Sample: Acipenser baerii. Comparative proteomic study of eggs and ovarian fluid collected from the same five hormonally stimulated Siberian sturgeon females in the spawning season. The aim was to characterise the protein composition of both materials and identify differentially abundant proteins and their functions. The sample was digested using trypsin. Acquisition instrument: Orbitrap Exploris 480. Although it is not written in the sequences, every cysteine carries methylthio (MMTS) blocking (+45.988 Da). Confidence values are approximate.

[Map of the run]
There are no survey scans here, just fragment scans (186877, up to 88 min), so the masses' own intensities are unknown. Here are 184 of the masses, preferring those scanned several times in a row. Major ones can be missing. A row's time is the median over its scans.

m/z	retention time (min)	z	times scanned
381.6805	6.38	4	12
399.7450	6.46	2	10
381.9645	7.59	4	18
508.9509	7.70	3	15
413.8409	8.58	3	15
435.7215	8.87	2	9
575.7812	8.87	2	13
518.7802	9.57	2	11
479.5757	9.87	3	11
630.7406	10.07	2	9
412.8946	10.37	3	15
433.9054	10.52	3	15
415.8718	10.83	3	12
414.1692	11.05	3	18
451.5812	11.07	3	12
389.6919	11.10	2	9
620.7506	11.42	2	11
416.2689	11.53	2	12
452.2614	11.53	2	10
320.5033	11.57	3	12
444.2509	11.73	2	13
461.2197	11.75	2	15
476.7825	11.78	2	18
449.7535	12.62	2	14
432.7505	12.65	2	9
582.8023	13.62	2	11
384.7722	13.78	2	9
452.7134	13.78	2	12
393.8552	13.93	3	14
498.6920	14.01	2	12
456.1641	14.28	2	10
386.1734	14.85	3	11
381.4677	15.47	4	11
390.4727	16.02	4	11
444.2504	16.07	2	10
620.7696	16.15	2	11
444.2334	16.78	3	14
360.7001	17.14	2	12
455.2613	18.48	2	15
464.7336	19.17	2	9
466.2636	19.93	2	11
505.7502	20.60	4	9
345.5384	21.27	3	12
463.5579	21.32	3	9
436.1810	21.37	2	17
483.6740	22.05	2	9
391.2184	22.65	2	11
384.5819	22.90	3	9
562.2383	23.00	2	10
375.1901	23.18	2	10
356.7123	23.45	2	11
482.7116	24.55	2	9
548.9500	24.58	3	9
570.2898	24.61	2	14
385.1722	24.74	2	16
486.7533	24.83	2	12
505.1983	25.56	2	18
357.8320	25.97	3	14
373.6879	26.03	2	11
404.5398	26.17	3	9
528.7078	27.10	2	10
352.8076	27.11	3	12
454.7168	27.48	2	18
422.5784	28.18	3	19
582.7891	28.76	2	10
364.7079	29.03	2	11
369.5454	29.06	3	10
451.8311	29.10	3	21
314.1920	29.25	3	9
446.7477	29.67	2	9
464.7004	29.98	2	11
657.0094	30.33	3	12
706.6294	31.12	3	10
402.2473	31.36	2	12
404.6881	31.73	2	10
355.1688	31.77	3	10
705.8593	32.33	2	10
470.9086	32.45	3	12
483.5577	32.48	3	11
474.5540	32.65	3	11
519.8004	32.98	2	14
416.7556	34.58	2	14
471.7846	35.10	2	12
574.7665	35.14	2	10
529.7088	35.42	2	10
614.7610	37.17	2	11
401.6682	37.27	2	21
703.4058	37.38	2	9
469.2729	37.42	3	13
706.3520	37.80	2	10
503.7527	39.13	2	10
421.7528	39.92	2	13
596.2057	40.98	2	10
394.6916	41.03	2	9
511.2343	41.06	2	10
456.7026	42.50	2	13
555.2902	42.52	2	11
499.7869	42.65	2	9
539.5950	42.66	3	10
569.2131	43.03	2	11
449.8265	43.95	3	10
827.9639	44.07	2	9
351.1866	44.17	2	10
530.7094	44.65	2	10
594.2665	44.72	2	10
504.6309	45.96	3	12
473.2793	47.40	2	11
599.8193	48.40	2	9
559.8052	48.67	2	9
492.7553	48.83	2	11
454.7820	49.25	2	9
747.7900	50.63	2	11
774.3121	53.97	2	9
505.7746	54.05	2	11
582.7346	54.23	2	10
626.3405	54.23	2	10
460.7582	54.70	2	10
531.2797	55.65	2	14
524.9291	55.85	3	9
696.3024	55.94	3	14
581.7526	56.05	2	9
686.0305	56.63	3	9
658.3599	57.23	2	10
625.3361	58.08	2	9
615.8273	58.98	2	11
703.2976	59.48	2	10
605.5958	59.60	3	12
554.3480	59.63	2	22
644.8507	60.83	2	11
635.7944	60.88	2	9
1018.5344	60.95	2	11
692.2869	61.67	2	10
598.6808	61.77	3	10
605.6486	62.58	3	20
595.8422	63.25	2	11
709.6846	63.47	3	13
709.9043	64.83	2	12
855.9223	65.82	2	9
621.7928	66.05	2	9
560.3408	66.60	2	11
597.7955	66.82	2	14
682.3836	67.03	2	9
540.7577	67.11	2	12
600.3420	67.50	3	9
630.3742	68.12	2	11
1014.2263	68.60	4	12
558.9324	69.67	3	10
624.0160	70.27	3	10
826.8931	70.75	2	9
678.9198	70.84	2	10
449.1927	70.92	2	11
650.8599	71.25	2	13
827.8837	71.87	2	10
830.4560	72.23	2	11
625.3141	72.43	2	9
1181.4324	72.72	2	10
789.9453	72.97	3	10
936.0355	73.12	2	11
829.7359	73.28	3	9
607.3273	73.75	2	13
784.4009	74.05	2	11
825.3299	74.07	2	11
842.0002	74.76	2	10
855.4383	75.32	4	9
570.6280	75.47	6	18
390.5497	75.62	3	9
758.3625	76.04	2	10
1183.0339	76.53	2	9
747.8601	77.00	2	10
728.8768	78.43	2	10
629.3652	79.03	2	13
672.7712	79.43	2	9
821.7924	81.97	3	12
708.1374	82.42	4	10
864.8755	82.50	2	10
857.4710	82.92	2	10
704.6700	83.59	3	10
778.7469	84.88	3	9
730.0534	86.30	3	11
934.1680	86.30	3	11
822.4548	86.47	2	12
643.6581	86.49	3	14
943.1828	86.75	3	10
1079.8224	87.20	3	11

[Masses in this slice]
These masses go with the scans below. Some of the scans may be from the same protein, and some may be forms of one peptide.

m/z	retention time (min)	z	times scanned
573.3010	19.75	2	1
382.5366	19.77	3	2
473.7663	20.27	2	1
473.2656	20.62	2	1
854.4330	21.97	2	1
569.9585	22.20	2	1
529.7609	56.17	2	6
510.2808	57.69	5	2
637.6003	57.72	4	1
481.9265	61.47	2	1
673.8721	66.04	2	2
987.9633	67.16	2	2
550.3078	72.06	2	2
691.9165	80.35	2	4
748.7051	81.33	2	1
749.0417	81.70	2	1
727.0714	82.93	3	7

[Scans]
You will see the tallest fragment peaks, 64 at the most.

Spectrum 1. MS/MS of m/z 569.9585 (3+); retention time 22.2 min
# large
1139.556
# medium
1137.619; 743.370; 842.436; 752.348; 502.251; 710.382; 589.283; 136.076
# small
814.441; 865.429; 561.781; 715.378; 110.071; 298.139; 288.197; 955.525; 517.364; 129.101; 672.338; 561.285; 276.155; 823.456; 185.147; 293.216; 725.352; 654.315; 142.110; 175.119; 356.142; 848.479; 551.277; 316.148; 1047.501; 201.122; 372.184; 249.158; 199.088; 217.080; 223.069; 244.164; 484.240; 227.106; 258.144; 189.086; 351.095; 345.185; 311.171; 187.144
Suggested sequence: TSRPETAVLYSPEEK selected as M+1
Posterior probability: 0.50
Runners-up: TSRPETAVIYSPEEK selected as M+1 - 0.50
From: Transketolase (Tktl2, A0AAD8CIL8, Acipenser oxyrinchus)
Ion assignments for the first candidate: y2 = 276.155; y4 = 502.251; y5 = 589.283; y6 = 752.348; y7 = 865.429; b2 = 189.086; b3 = 345.185; b6 = 672.338; b7 = 743.370; b7 2+ = 372.184; b8 = 842.436; b9 = 955.525; y1-H2O = 129.101; y2-H2O = 258.144; y4-H2O = 484.240; b6-H2O = 654.315; b7-H2O = 725.352; b10-NH3 2+ = 551.277; a7 = 715.378; a8 = 814.441; internal PEE = 356.142; immonium Y = 136.076

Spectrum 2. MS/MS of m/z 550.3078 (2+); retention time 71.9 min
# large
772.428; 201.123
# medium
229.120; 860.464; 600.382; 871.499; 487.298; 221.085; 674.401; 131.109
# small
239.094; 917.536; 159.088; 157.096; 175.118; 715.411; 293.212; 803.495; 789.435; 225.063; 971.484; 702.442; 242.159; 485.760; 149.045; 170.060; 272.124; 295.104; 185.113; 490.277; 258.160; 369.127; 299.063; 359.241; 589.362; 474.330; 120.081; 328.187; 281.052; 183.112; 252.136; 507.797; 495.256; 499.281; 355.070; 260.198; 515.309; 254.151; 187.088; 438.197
Suggested sequence: DLVGDLGAALR
Posterior probability: 0.99
From: Alpha-L-fucosidase (FUCA1, A0AAD8CS64, Acipenser oxyrinchus)
Ion assignments: y1 = 175.118; y3 = 359.241; y5 = 487.298; y6 = 600.382; y7 = 715.411; y8 = 772.428; y9 = 871.499; b2 = 229.120; b3 = 328.187; a2 = 201.123; internal VG = 157.096; internal VGD = 272.124

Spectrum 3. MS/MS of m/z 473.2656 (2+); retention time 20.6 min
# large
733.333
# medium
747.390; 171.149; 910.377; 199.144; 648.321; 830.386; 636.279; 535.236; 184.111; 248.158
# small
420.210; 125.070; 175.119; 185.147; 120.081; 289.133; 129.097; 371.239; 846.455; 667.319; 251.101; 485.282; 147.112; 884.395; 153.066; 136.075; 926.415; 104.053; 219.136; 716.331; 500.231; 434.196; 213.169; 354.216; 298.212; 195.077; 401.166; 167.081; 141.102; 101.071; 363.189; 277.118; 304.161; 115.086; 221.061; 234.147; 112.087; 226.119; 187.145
Suggested sequence: VVVLDGDTK
Posterior probability: 0.99
From: Transketolase (Tktl2, A0AAD8CIL8, Acipenser oxyrinchus)
Ion assignments: y1 = 147.112; y2 = 248.158; y3 = 363.189; y4 = 420.210; y5 = 535.236; y6 = 648.321; y7 = 747.390; y8 = 846.455; b2 = 199.144; b3 = 298.212; a2 = 171.149; internal LDGD = 401.166

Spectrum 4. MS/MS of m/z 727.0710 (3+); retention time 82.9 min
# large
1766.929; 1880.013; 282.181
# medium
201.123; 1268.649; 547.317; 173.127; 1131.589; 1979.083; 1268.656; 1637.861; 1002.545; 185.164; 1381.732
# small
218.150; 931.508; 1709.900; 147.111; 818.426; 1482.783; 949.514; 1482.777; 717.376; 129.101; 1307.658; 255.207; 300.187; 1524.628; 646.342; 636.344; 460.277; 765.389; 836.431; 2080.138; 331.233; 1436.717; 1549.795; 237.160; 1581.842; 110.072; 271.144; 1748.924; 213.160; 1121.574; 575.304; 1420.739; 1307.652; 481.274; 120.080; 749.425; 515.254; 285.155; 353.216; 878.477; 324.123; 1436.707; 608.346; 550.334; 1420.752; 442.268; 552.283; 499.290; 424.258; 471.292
Suggested sequence: VTVIGAGVTLHEALTAADELAK
Posterior probability: 0.99
From: Transketolase (Tktl2, A0AAD8CIL8, Acipenser oxyrinchus)
Ion assignments: y1 = 147.111; y2 = 218.150; y3 = 331.233; y4 = 460.277; y5 = 575.304; y6 = 646.342; y7 = 717.376; y8 = 818.426; y9 = 931.508; y10 = 1002.545; y11 = 1131.589; y12 = 1268.649; y13 = 1381.732; y14 = 1482.777; y15 = 1581.842; y17 = 1709.900; y18 = 1766.929; y19 = 1880.013; y20 = 1979.083; y21 = 2080.138; b2 = 201.123; y1-H2O = 129.101; y4-H2O = 442.268; y18-H2O = 1748.924; b3-H2O = 282.181; a2 = 173.127; internal VI-CO = 185.164; internal VI = 213.160; internal GAGV = 285.155; immonium H = 110.072

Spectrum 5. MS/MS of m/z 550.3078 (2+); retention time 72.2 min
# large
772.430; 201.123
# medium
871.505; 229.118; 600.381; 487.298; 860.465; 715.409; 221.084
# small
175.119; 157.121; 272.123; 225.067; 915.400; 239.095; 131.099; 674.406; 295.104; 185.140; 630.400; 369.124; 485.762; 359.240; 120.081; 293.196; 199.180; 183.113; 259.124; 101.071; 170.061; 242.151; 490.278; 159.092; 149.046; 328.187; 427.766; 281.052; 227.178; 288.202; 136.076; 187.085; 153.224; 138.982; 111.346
Same precursor as scan 2 and at about the same time. Shared peaks include that scan's b3, y1, y3, y5, y6, y7, y8 and y9.
Suggested sequence: DLVGDLGAALR
Posterior probability: 0.99
From: Alpha-L-fucosidase (FUCA1, A0AAD8CS64, Acipenser oxyrinchus)
Ion assignments: y1 = 175.119; y2 = 288.202; y3 = 359.240; y5 = 487.298; y6 = 600.381; y7 = 715.409; y8 = 772.430; y9 = 871.505; b2 = 229.118; b3 = 328.187; a2 = 201.123; internal LGA = 242.151; internal VGD = 272.123

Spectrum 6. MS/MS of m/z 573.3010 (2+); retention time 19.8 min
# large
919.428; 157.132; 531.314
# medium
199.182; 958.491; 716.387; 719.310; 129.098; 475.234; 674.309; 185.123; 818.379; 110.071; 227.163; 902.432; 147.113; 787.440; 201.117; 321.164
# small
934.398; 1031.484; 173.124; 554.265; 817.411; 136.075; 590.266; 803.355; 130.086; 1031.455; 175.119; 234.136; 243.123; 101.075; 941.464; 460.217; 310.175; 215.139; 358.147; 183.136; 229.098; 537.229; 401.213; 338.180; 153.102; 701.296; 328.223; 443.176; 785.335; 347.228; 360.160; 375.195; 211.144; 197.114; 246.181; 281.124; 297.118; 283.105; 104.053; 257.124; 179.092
Suggested sequence: IITVEDHYR
Posterior probability: 0.99
From: Transketolase (Tktl2, A0AAD8CIL8, Acipenser oxyrinchus)
Ion assignments: y1 = 175.119; y2 = 338.180; y4 = 590.266; y5 = 719.310; y5 2+ = 360.160; y6 = 818.379; y7 = 919.428; y7 2+ = 460.217; b3 = 328.223; y5-H2O = 701.296; a2 = 199.182; immonium H = 110.071; immonium Y = 136.075

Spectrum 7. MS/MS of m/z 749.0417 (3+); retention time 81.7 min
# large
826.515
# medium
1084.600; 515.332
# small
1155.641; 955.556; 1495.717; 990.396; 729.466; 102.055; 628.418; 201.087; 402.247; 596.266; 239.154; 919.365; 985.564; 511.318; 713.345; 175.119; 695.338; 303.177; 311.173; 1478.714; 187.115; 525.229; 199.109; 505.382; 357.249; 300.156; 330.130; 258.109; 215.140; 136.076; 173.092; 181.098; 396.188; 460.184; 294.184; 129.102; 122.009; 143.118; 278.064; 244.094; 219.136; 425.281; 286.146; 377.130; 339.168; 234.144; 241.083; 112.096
Suggested sequence: EGGLGEAVCGAVAEEPTILVQR selected as M+1
Posterior probability: 0.99
From: Transketolase (Tktl2, A0AAD8CIL8, Acipenser oxyrinchus)
Ion assignments: y1 = 175.119; y2 = 303.177; y3 = 402.247; y4 = 515.332; y5 = 628.418; y6 = 729.466; y7 = 826.515; y8 = 955.556; y9 = 1084.600; y10 = 1155.641; b3 = 244.094; b8 = 713.345; b10 = 919.365; b11 = 990.396; y2-NH3 = 286.146; b4-H2O = 339.168; b5-H2O = 396.188; b6-H2O = 525.229; b7-H2O = 596.266; b8-H2O = 695.338; a1 = 102.055; internal EA-CO = 173.092; internal PT-H2O = 181.098; internal PT = 199.109; internal EA = 201.087; internal TI = 215.140; internal GEA = 258.109; internal CGA = 278.064; internal LGE = 300.156; internal AEE = 330.130; internal AVCG = 377.130

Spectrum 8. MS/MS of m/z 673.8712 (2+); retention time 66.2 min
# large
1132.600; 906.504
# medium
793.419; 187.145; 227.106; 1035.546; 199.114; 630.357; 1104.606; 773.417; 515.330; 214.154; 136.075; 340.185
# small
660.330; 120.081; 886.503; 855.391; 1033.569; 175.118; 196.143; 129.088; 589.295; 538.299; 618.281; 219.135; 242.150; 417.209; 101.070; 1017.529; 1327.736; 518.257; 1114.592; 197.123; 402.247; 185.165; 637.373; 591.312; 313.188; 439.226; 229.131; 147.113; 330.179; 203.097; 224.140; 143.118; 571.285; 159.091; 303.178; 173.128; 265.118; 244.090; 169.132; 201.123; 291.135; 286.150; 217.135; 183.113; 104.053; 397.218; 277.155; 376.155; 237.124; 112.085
Suggested sequence: TLPELYDLVQR
Posterior probability: 0.99
From: Alpha-L-fucosidase (FUCA1, A0AAD8CS64, Acipenser oxyrinchus)
Ion assignments: y1 = 175.118; y2 = 303.178; y3 = 402.247; y4 = 515.330; y5 = 630.357; y6 = 793.419; y6 2+ = 397.218; y7 = 906.504; y8 = 1035.546; y9 = 1132.600; y2-NH3 = 286.150; y8-H2O = 1017.529; y9-H2O = 1114.592; a2 = 187.145; internal LY = 277.155; internal LPE = 340.185; internal PELYD = 618.281; immonium Q = 101.070; immonium R-NH3 = 112.085; immonium Y = 136.075

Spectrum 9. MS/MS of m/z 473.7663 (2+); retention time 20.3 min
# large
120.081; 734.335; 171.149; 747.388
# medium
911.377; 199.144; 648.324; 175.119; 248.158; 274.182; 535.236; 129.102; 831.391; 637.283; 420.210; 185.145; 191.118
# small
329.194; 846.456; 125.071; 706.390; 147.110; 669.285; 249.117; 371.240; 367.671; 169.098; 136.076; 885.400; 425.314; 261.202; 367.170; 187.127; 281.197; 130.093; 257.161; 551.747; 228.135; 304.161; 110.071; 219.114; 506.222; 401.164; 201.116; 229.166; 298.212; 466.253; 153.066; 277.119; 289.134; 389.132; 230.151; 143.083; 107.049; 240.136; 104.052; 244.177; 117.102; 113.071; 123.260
Suggested sequence: VVVLDGDTK selected as M+1
Posterior probability: 0.99
From: Transketolase (Tktl2, A0AAD8CIL8, Acipenser oxyrinchus)
Ion assignments: y1 = 147.110; y2 = 248.158; y4 = 420.210; y5 = 535.236; y6 = 648.324; y7 = 747.388; y8 = 846.456; b2 = 199.144; b3 = 298.212; y1-H2O = 129.102; y2-H2O = 230.151; a2 = 171.149; internal DGDT = 389.132; internal LDGD = 401.164

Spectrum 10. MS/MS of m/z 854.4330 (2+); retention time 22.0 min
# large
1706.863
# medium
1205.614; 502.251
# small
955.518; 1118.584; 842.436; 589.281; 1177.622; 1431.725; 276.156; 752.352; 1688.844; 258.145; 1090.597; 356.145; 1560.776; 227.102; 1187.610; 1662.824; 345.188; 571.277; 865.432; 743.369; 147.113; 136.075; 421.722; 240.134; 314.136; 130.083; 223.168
Suggested sequence: TSRPETAVLYSPEEK selected as M+1
Posterior probability: 0.50
Runners-up: TSRPETAVIYSPEEK selected as M+1 - 0.50
From: Transketolase (Tktl2, A0AAD8CIL8, Acipenser oxyrinchus)
Ion assignments for the first candidate: y1 = 147.113; y2 = 276.156; y4 = 502.251; y5 = 589.281; y6 = 752.352; y7 = 865.432; b3 = 345.188; b5 = 571.277; b7 = 743.369; b8 = 842.436; b8 2+ = 421.722; b9 = 955.518; b10 = 1118.584; b11 = 1205.614; b13 = 1431.725; y2-H2O = 258.145; b11-H2O = 1187.610; a11 = 1177.622; precursor = 1706.863; internal PE = 227.102; internal SPE = 314.136; internal PEE = 356.145; immonium Y = 136.075

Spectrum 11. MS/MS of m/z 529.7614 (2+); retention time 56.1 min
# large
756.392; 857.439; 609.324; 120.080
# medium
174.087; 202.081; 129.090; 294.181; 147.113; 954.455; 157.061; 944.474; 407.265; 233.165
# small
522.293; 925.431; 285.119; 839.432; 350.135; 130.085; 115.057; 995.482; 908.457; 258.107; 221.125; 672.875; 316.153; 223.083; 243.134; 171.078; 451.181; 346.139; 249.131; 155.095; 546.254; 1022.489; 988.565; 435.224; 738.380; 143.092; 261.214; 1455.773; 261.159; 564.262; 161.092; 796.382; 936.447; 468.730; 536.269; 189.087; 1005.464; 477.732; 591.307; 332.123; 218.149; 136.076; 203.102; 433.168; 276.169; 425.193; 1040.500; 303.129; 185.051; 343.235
Suggested sequence: NSTFSDLFK
Posterior probability: 0.99
From: Transketolase (Tktl2, A0AAD8CIL8, Acipenser oxyrinchus)
Ion assignments: y1 = 147.113; y2 = 294.181; y3 = 407.265; y4 = 522.293; y5 = 609.324; y6 = 756.392; y7 = 857.439; y8 = 944.474; b2 = 202.081; b3 = 303.129; y1-NH3 = 130.085; y2-H2O = 276.169; y5-H2O = 591.307; y6-H2O = 738.380; y7-H2O = 839.432; b3-H2O = 285.119; b4-NH3 = 433.168; a2 = 174.087; internal ST-CO = 161.092; internal ST-H2O = 171.078; internal ST = 189.087; internal LF-CO = 233.165; internal LF = 261.159; internal SDL = 316.153; internal FSD-H2O = 332.123; internal FSD = 350.135; internal TFSD = 451.181; immonium F = 120.080

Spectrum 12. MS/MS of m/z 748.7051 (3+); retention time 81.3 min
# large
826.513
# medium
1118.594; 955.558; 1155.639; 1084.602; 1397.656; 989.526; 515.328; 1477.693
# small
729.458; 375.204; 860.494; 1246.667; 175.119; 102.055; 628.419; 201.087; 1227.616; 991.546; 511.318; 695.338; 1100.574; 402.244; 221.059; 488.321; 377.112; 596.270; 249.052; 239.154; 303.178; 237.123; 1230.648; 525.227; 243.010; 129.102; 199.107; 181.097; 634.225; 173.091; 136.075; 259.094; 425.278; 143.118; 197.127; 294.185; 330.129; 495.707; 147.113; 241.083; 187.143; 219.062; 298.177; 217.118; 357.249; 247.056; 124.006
Suggested sequence: EGGLGEAVCGAVAEEPTILVQR
Posterior probability: 0.90
From: Transketolase (Tktl2, A0AAD8CIL8, Acipenser oxyrinchus)
Ion assignments: y1 = 175.119; y2 = 303.178; y3 = 402.244; y4 = 515.328; y5 = 628.419; y6 = 729.458; y7 = 826.513; y8 = 955.558; y9 = 1084.602; y10 = 1155.639; b6-H2O = 525.227; b7-H2O = 596.270; b8-H2O = 695.338; a1 = 102.055; internal EA-CO = 173.091; internal PT-H2O = 181.097; internal PT = 199.107; internal EA = 201.087; internal EE-H2O = 241.083; internal EE = 259.094; internal AEE = 330.129; internal PTIL = 425.278

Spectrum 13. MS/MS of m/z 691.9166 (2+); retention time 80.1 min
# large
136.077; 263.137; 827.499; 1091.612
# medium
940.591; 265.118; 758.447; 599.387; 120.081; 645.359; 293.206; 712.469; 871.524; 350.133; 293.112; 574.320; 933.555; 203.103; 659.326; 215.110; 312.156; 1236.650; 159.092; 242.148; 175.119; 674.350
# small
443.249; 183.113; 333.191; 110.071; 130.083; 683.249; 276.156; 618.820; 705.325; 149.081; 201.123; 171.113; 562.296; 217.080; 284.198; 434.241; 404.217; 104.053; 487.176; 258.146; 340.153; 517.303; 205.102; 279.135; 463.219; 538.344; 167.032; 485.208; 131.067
Suggested sequence: LSELLDLPTIIR
Posterior probability: 0.99
From: Alpha-L-fucosidase (FUCA1, A0AAD8CS64, Acipenser oxyrinchus)
Ion assignments: y1 = 175.119; y5 = 599.387; y6 = 712.469; y7 = 827.499; y8 = 940.591; b2 = 201.123; b4 = 443.249; b2-H2O = 183.113; b3-H2O = 312.156
Probably mixed in: YEGYLLAGLQEK, 2+, precursor 692.36. Ions: y2 = 276.156; b2 = 293.112; b3 = 350.133; y3 = 404.217; y5 = 574.320; y6 = 645.359; y8 = 871.524; y10 = 1091.612

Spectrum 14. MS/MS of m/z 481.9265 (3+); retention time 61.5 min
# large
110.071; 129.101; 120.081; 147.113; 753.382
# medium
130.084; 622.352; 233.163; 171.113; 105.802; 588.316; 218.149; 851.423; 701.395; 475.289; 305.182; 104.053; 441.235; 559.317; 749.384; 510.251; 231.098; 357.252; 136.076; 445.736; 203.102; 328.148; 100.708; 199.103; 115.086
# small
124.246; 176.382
Suggested sequence: PTELLHMFGISAK
Posterior probability: 0.99
From: Transketolase (Tktl2, A0AAD8CIL8, Acipenser oxyrinchus)
Ion assignments: y1 = 147.113; y2 = 218.149; y3 = 305.182; y5 = 475.289; y6 = 622.352; y7 = 753.382; y8 2+ = 445.736; b3 = 328.148; b4 = 441.235; y1-H2O = 129.101; y1-NH3 = 130.084; a2 = 171.113; internal TE-CO = 203.102; internal TE = 231.098; immonium M = 104.053; immonium H = 110.071; immonium F = 120.081

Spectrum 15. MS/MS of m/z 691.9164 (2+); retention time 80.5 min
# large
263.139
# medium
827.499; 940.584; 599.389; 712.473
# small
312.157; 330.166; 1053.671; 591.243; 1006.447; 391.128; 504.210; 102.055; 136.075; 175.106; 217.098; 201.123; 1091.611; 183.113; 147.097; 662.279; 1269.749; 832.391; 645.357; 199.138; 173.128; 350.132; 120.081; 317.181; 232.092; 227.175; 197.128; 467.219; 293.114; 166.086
The same precursor as scan 13 and at about the same time. Recurring here: that scan's b2, y5, y6, y7 and y8.
Suggested sequence: LSELLDLPTIIR
Posterior probability: 0.99
From: Alpha-L-fucosidase (FUCA1, A0AAD8CS64, Acipenser oxyrinchus)
Ion assignments: y5 = 599.389; y6 = 712.473; y7 = 827.499; y8 = 940.584; y9 = 1053.671; y11 = 1269.749; b2 = 201.123; b3 = 330.166; b2-H2O = 183.113; b3-H2O = 312.157; a2 = 173.128; internal LL = 227.175; immonium E = 102.055

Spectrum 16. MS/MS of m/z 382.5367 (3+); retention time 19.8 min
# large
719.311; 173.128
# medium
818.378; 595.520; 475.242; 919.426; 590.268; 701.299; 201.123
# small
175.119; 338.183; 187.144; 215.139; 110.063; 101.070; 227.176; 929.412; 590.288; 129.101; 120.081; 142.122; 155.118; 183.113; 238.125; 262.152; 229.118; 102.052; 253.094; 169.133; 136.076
Same neutral mass as scan 6, in a different charge state and at about the same time. Shared peaks include scan 6's y1, y2, y4, y5, y6 and y7.
Suggested sequence: IITVEDHYR
Posterior probability: 0.99
From: Transketolase (Tktl2, A0AAD8CIL8, Acipenser oxyrinchus)
Ion assignments: y1 = 175.119; y2 = 338.183; y3 = 475.242; y3 2+ = 238.125; y4 = 590.268; y5 = 719.311; y6 = 818.378; y7 = 919.426; b2 = 227.176; y5-H2O = 701.299; internal TV-CO = 173.128; internal TV-H2O = 183.113; internal IT-CO = 187.144; internal TV = 201.123; internal IT = 215.139; internal VE = 229.118; internal DH = 253.094; immonium Y = 136.076

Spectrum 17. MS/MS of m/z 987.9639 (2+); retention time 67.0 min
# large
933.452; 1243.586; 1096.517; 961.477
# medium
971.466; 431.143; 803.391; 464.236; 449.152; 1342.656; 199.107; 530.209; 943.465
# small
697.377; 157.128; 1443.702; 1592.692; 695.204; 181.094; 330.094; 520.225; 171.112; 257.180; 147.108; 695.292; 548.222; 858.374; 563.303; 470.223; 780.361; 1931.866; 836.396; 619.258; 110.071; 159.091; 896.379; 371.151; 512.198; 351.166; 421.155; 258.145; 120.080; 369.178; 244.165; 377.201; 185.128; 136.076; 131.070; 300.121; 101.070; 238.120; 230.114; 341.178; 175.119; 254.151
Suggested sequence: AIPTCTVFYPSDAVSTEK
Posterior probability: 0.99
From: Transketolase (Tktl2, A0AAD8CIL8, Acipenser oxyrinchus)
Ion assignments: y3 = 377.201; y4 = 464.236; y5 = 563.303; y8 = 836.396; y9 = 933.452; y10 = 1096.517; y11 = 1243.586; y12 = 1342.656; y13 = 1443.702; y14 = 1592.692; b2 = 185.128; y2-H2O = 258.145; internal AV = 171.112; internal PT = 199.107; internal PSD = 300.121; internal PTCT = 449.152; internal PSDAV = 470.223; internal PTCTV = 548.222; internal PTCTVF = 695.292; immonium F = 120.080; immonium Y = 136.076

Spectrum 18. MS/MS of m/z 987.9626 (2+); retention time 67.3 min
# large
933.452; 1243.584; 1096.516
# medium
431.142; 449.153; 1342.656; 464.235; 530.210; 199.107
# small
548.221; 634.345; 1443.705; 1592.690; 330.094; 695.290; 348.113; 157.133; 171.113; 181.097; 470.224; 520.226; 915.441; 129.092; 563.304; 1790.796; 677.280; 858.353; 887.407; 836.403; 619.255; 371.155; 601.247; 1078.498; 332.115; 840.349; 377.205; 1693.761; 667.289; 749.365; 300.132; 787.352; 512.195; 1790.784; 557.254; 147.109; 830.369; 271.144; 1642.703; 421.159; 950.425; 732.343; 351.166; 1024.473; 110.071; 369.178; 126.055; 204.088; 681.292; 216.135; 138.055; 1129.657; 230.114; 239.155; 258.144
The same precursor as scan 17 and at about the same time. Recurring here: that scan's y5, y8, y9, y10, y11, y12, y13 and y14.
Suggested sequence: AIPTCTVFYPSDAVSTEK
Posterior probability: 0.99
From: Transketolase (Tktl2, A0AAD8CIL8, Acipenser oxyrinchus)
Ion assignments: y3 = 377.205; y4 = 464.235; y5 = 563.304; y6 = 634.345; y7 = 749.365; y8 = 836.403; y9 = 933.452; y10 = 1096.516; y11 = 1243.584; y12 = 1342.656; y13 = 1443.705; y14 = 1592.690; y15 = 1693.761; y16 = 1790.796; b7 = 732.343; y2-H2O = 258.144; y9-H2O = 915.441; y10-H2O = 1078.498; b9-H2O = 1024.473; a2 = 157.133; internal AV = 171.113; internal PT-H2O = 181.097; internal PT = 199.107; internal PSDA = 371.155; internal PTCT = 449.153; internal PSDAV = 470.224; internal PTCTV = 548.221; internal PSDAVS = 557.254; internal PTCTVF = 695.290

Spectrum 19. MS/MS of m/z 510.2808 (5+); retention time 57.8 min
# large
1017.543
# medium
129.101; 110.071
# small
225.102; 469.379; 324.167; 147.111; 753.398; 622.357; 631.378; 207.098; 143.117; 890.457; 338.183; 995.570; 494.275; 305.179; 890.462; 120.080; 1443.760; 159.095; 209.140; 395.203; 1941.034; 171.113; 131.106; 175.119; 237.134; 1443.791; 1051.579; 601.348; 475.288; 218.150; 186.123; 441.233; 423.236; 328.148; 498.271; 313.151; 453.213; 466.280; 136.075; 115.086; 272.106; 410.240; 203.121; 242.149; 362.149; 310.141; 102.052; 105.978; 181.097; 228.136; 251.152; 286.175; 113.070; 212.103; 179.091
Relative to scan 14, the neutral mass is about 1103.61 Da heavier. The peaks in common include scan 14's y1, y2, y3, y5, y6 and y7.
Suggested sequence: LAVSHVPQSGKPTELLHMFGISAK
Posterior probability: 0.90
From: Transketolase (Tktl2, A0AAD8CIL8, Acipenser oxyrinchus)
Ion assignments: y1 = 147.111; y2 = 218.150; y3 = 305.179; y5 = 475.288; y6 = 622.357; y7 = 753.398; y8 = 890.457; y13 = 1443.760; y18 = 1941.034; b12 2+ = 601.348; y1-H2O = 129.101; internal PTE-H2O = 310.141; internal PQS = 313.151; internal VSH = 324.167; internal PTE = 328.148; internal AVSH = 395.203; internal VSHV = 423.236; internal PTEL = 441.233; internal PQSGK = 498.271; immonium H = 110.071; immonium F = 120.080

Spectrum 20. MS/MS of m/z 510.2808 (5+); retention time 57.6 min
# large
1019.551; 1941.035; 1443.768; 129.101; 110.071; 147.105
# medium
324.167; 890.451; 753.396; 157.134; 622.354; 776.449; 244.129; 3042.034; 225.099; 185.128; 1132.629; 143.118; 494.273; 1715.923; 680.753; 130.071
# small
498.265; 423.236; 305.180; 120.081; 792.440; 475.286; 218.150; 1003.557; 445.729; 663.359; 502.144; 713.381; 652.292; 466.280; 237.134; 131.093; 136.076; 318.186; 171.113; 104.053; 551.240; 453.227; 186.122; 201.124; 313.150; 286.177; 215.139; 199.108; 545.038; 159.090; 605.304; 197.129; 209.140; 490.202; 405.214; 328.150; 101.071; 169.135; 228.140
Same precursor as scan 19 and at about the same time. Recurring here: scan 19's y2, y3, y5, y6, y7, y8, y13 and y18.
Suggested sequence: LAVSHVPQSGKPTELLHMFGISAK
Posterior probability: 0.90
From: Transketolase (Tktl2, A0AAD8CIL8, Acipenser oxyrinchus)
Ion assignments: y2 = 218.150; y3 = 305.180; y5 = 475.286; y6 = 622.354; y7 = 753.396; y8 = 890.451; y8 2+ = 445.729; y9 = 1003.557; y13 = 1443.768; y16 = 1715.923; y18 = 1941.035; b2 = 185.128; y1-H2O = 129.101; y2-NH3 = 201.124; y13-H2O 2+ = 713.381; a2 = 157.134; internal AV-CO = 143.118; internal VP-CO = 169.135; internal AV = 171.113; internal GK = 186.122; internal VP = 197.129; internal PT = 199.108; internal HV-CO = 209.140; internal SH = 225.099; internal HV = 237.134; internal PQS = 313.150; internal VSH = 324.167; internal PTE = 328.150; internal FGIS = 405.214; internal VSHV = 423.236; internal PQSGK = 498.265; immonium Q = 101.071; immonium M = 104.053; immonium H = 110.071; immonium F = 120.081

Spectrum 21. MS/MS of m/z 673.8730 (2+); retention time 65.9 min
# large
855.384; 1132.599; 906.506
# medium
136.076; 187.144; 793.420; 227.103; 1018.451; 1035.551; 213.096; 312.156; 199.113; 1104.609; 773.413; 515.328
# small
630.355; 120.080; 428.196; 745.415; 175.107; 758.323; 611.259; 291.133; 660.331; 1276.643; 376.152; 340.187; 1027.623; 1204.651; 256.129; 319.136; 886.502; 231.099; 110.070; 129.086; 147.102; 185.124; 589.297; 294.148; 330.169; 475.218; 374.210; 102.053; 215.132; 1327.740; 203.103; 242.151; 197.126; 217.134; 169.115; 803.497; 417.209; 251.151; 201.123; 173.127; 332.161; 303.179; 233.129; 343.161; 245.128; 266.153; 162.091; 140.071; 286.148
Same precursor as scan 8 and at about the same time. The peaks in common include scan 8's y2, y4, y5, y6, y7, y8 and y9.
Suggested sequence: TLPELYDLVQR
Posterior probability: 0.90
From: Alpha-L-fucosidase (FUCA1, A0AAD8CS64, Acipenser oxyrinchus)
Ion assignments: y2 = 303.179; y4 = 515.328; y5 = 630.355; y6 = 793.420; y7 = 906.506; y8 = 1035.551; y9 = 1132.599; y2-NH3 = 286.148; b2-H2O = 197.126; a2 = 187.144; internal LPE = 340.187; immonium Y = 136.076

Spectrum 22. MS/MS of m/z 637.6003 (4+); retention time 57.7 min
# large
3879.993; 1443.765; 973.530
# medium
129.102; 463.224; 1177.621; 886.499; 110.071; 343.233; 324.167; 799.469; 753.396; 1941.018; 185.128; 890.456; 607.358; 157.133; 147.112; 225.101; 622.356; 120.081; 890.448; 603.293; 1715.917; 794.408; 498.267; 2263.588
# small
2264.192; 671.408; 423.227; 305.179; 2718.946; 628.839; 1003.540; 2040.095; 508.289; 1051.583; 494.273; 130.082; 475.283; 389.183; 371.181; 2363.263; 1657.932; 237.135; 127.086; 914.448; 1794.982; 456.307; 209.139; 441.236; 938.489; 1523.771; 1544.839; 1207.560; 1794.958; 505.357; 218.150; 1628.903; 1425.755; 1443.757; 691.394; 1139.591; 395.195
Same neutral mass as scan 19, at another charge and at about the same time. Shared peaks include scan 19's y2, y3, y5, y6, y7, y8, y13 and y18.
Suggested sequence: LAVSHVPQSGKPTELLHMFGISAK
Posterior probability: 0.99
From: Transketolase (Tktl2, A0AAD8CIL8, Acipenser oxyrinchus)
Ion assignments: y1 = 147.112; y2 = 218.150; y3 = 305.179; y5 = 475.283; y6 = 622.356; y7 = 753.396; y8 = 890.456; y9 = 1003.540; y13 = 1443.765; y15 = 1628.903; y16 = 1715.917; y18 = 1941.018; y19 = 2040.095; y21 = 2264.192; y22 = 2363.263; b2 = 185.128; b5 = 508.289; b6 = 607.358; b15 = 1544.839; b16 = 1657.932; b17 = 1794.982; y1-H2O = 129.102; y13-H2O = 1425.755; a2 = 157.133; internal VSH = 324.167; internal PTEL = 441.236; internal PQSGK = 498.267; immonium H = 110.071; immonium F = 120.081

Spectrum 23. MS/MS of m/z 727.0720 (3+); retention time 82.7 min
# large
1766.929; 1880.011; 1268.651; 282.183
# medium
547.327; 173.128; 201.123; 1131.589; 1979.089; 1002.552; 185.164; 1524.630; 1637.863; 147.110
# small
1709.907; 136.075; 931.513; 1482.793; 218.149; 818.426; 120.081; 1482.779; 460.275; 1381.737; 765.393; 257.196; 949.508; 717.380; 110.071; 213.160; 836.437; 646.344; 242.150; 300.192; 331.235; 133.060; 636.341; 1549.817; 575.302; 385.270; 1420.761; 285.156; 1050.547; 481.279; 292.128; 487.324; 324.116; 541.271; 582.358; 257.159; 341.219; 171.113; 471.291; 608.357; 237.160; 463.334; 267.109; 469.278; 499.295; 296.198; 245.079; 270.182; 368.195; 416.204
Same precursor as scan 4 and at about the same time. Shared peaks include that scan's y11, y12, y13, y14, y17, y18, y19 and y20.
Suggested sequence: VTVIGAGVTLHEALTAADELAK
Posterior probability: 0.99
From: Transketolase (Tktl2, A0AAD8CIL8, Acipenser oxyrinchus)
Ion assignments: y1 = 147.110; y2 = 218.149; y3 = 331.235; y4 = 460.275; y5 = 575.302; y6 = 646.344; y7 = 717.380; y8 = 818.426; y9 = 931.513; y10 = 1002.552; y11 = 1131.589; y12 = 1268.651; y13 = 1381.737; y14 = 1482.779; y17 = 1709.907; y18 = 1766.929; y19 = 1880.011; y20 = 1979.089; b2 = 201.123; b3 = 300.192; b3-H2O = 282.183; a2 = 173.128; internal IG = 171.113; internal VI-CO = 185.164; internal VI = 213.160; internal IGA = 242.150; internal DE = 245.079; internal HE = 267.109; internal VIG = 270.182; internal GAGV = 285.156; internal VIGA = 341.219; immonium H = 110.071

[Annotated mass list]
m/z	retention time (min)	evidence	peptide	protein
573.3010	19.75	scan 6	IITVEDHYR	Tktl2
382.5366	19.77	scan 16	IITVEDHYR	Tktl2
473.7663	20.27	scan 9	VVVLDGDTK selected as M+1	Tktl2
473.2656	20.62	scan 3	VVVLDGDTK	Tktl2
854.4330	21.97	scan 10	TSRPETAVLYSPEEK selected as M+1 (I or L uncertain)	Tktl2
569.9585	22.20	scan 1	TSRPETAVLYSPEEK selected as M+1 (I or L uncertain)	Tktl2
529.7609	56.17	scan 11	NSTFSDLFK	Tktl2
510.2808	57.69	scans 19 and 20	LAVSHVPQSGKPTELLHMFGISAK	Tktl2
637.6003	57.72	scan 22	LAVSHVPQSGKPTELLHMFGISAK	Tktl2
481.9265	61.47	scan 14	PTELLHMFGISAK	Tktl2
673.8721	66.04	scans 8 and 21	TLPELYDLVQR	FUCA1
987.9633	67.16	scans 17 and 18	AIPTCTVFYPSDAVSTEK	Tktl2
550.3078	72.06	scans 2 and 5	DLVGDLGAALR	FUCA1
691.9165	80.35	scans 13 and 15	LSELLDLPTIIR	FUCA1
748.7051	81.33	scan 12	EGGLGEAVCGAVAEEPTILVQR	Tktl2
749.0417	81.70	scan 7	EGGLGEAVCGAVAEEPTILVQR selected as M+1	Tktl2
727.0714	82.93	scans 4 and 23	VTVIGAGVTLHEALTAADELAK	Tktl2

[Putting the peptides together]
- Scans 1, 3, 4, 6, 7, 9, 10, 11, 12, 14, 16, 17, 18, 19, 20, 22 and 23: 9 peptides of Transketolase (Tktl2, A0AAD8CIL8, Acipenser oxyrinchus). These scans cover residues 338-355, 442-459, 475-489, 506-527 and 559-613 of its 625 residues.
- Scans 2, 5, 8, 13, 15 and 21: 3 peptides of Alpha-L-fucosidase (FUCA1, A0AAD8CS64, Acipenser oxyrinchus). These scans cover residues 154-164, 202-212 and 303-314 of its 457 residues.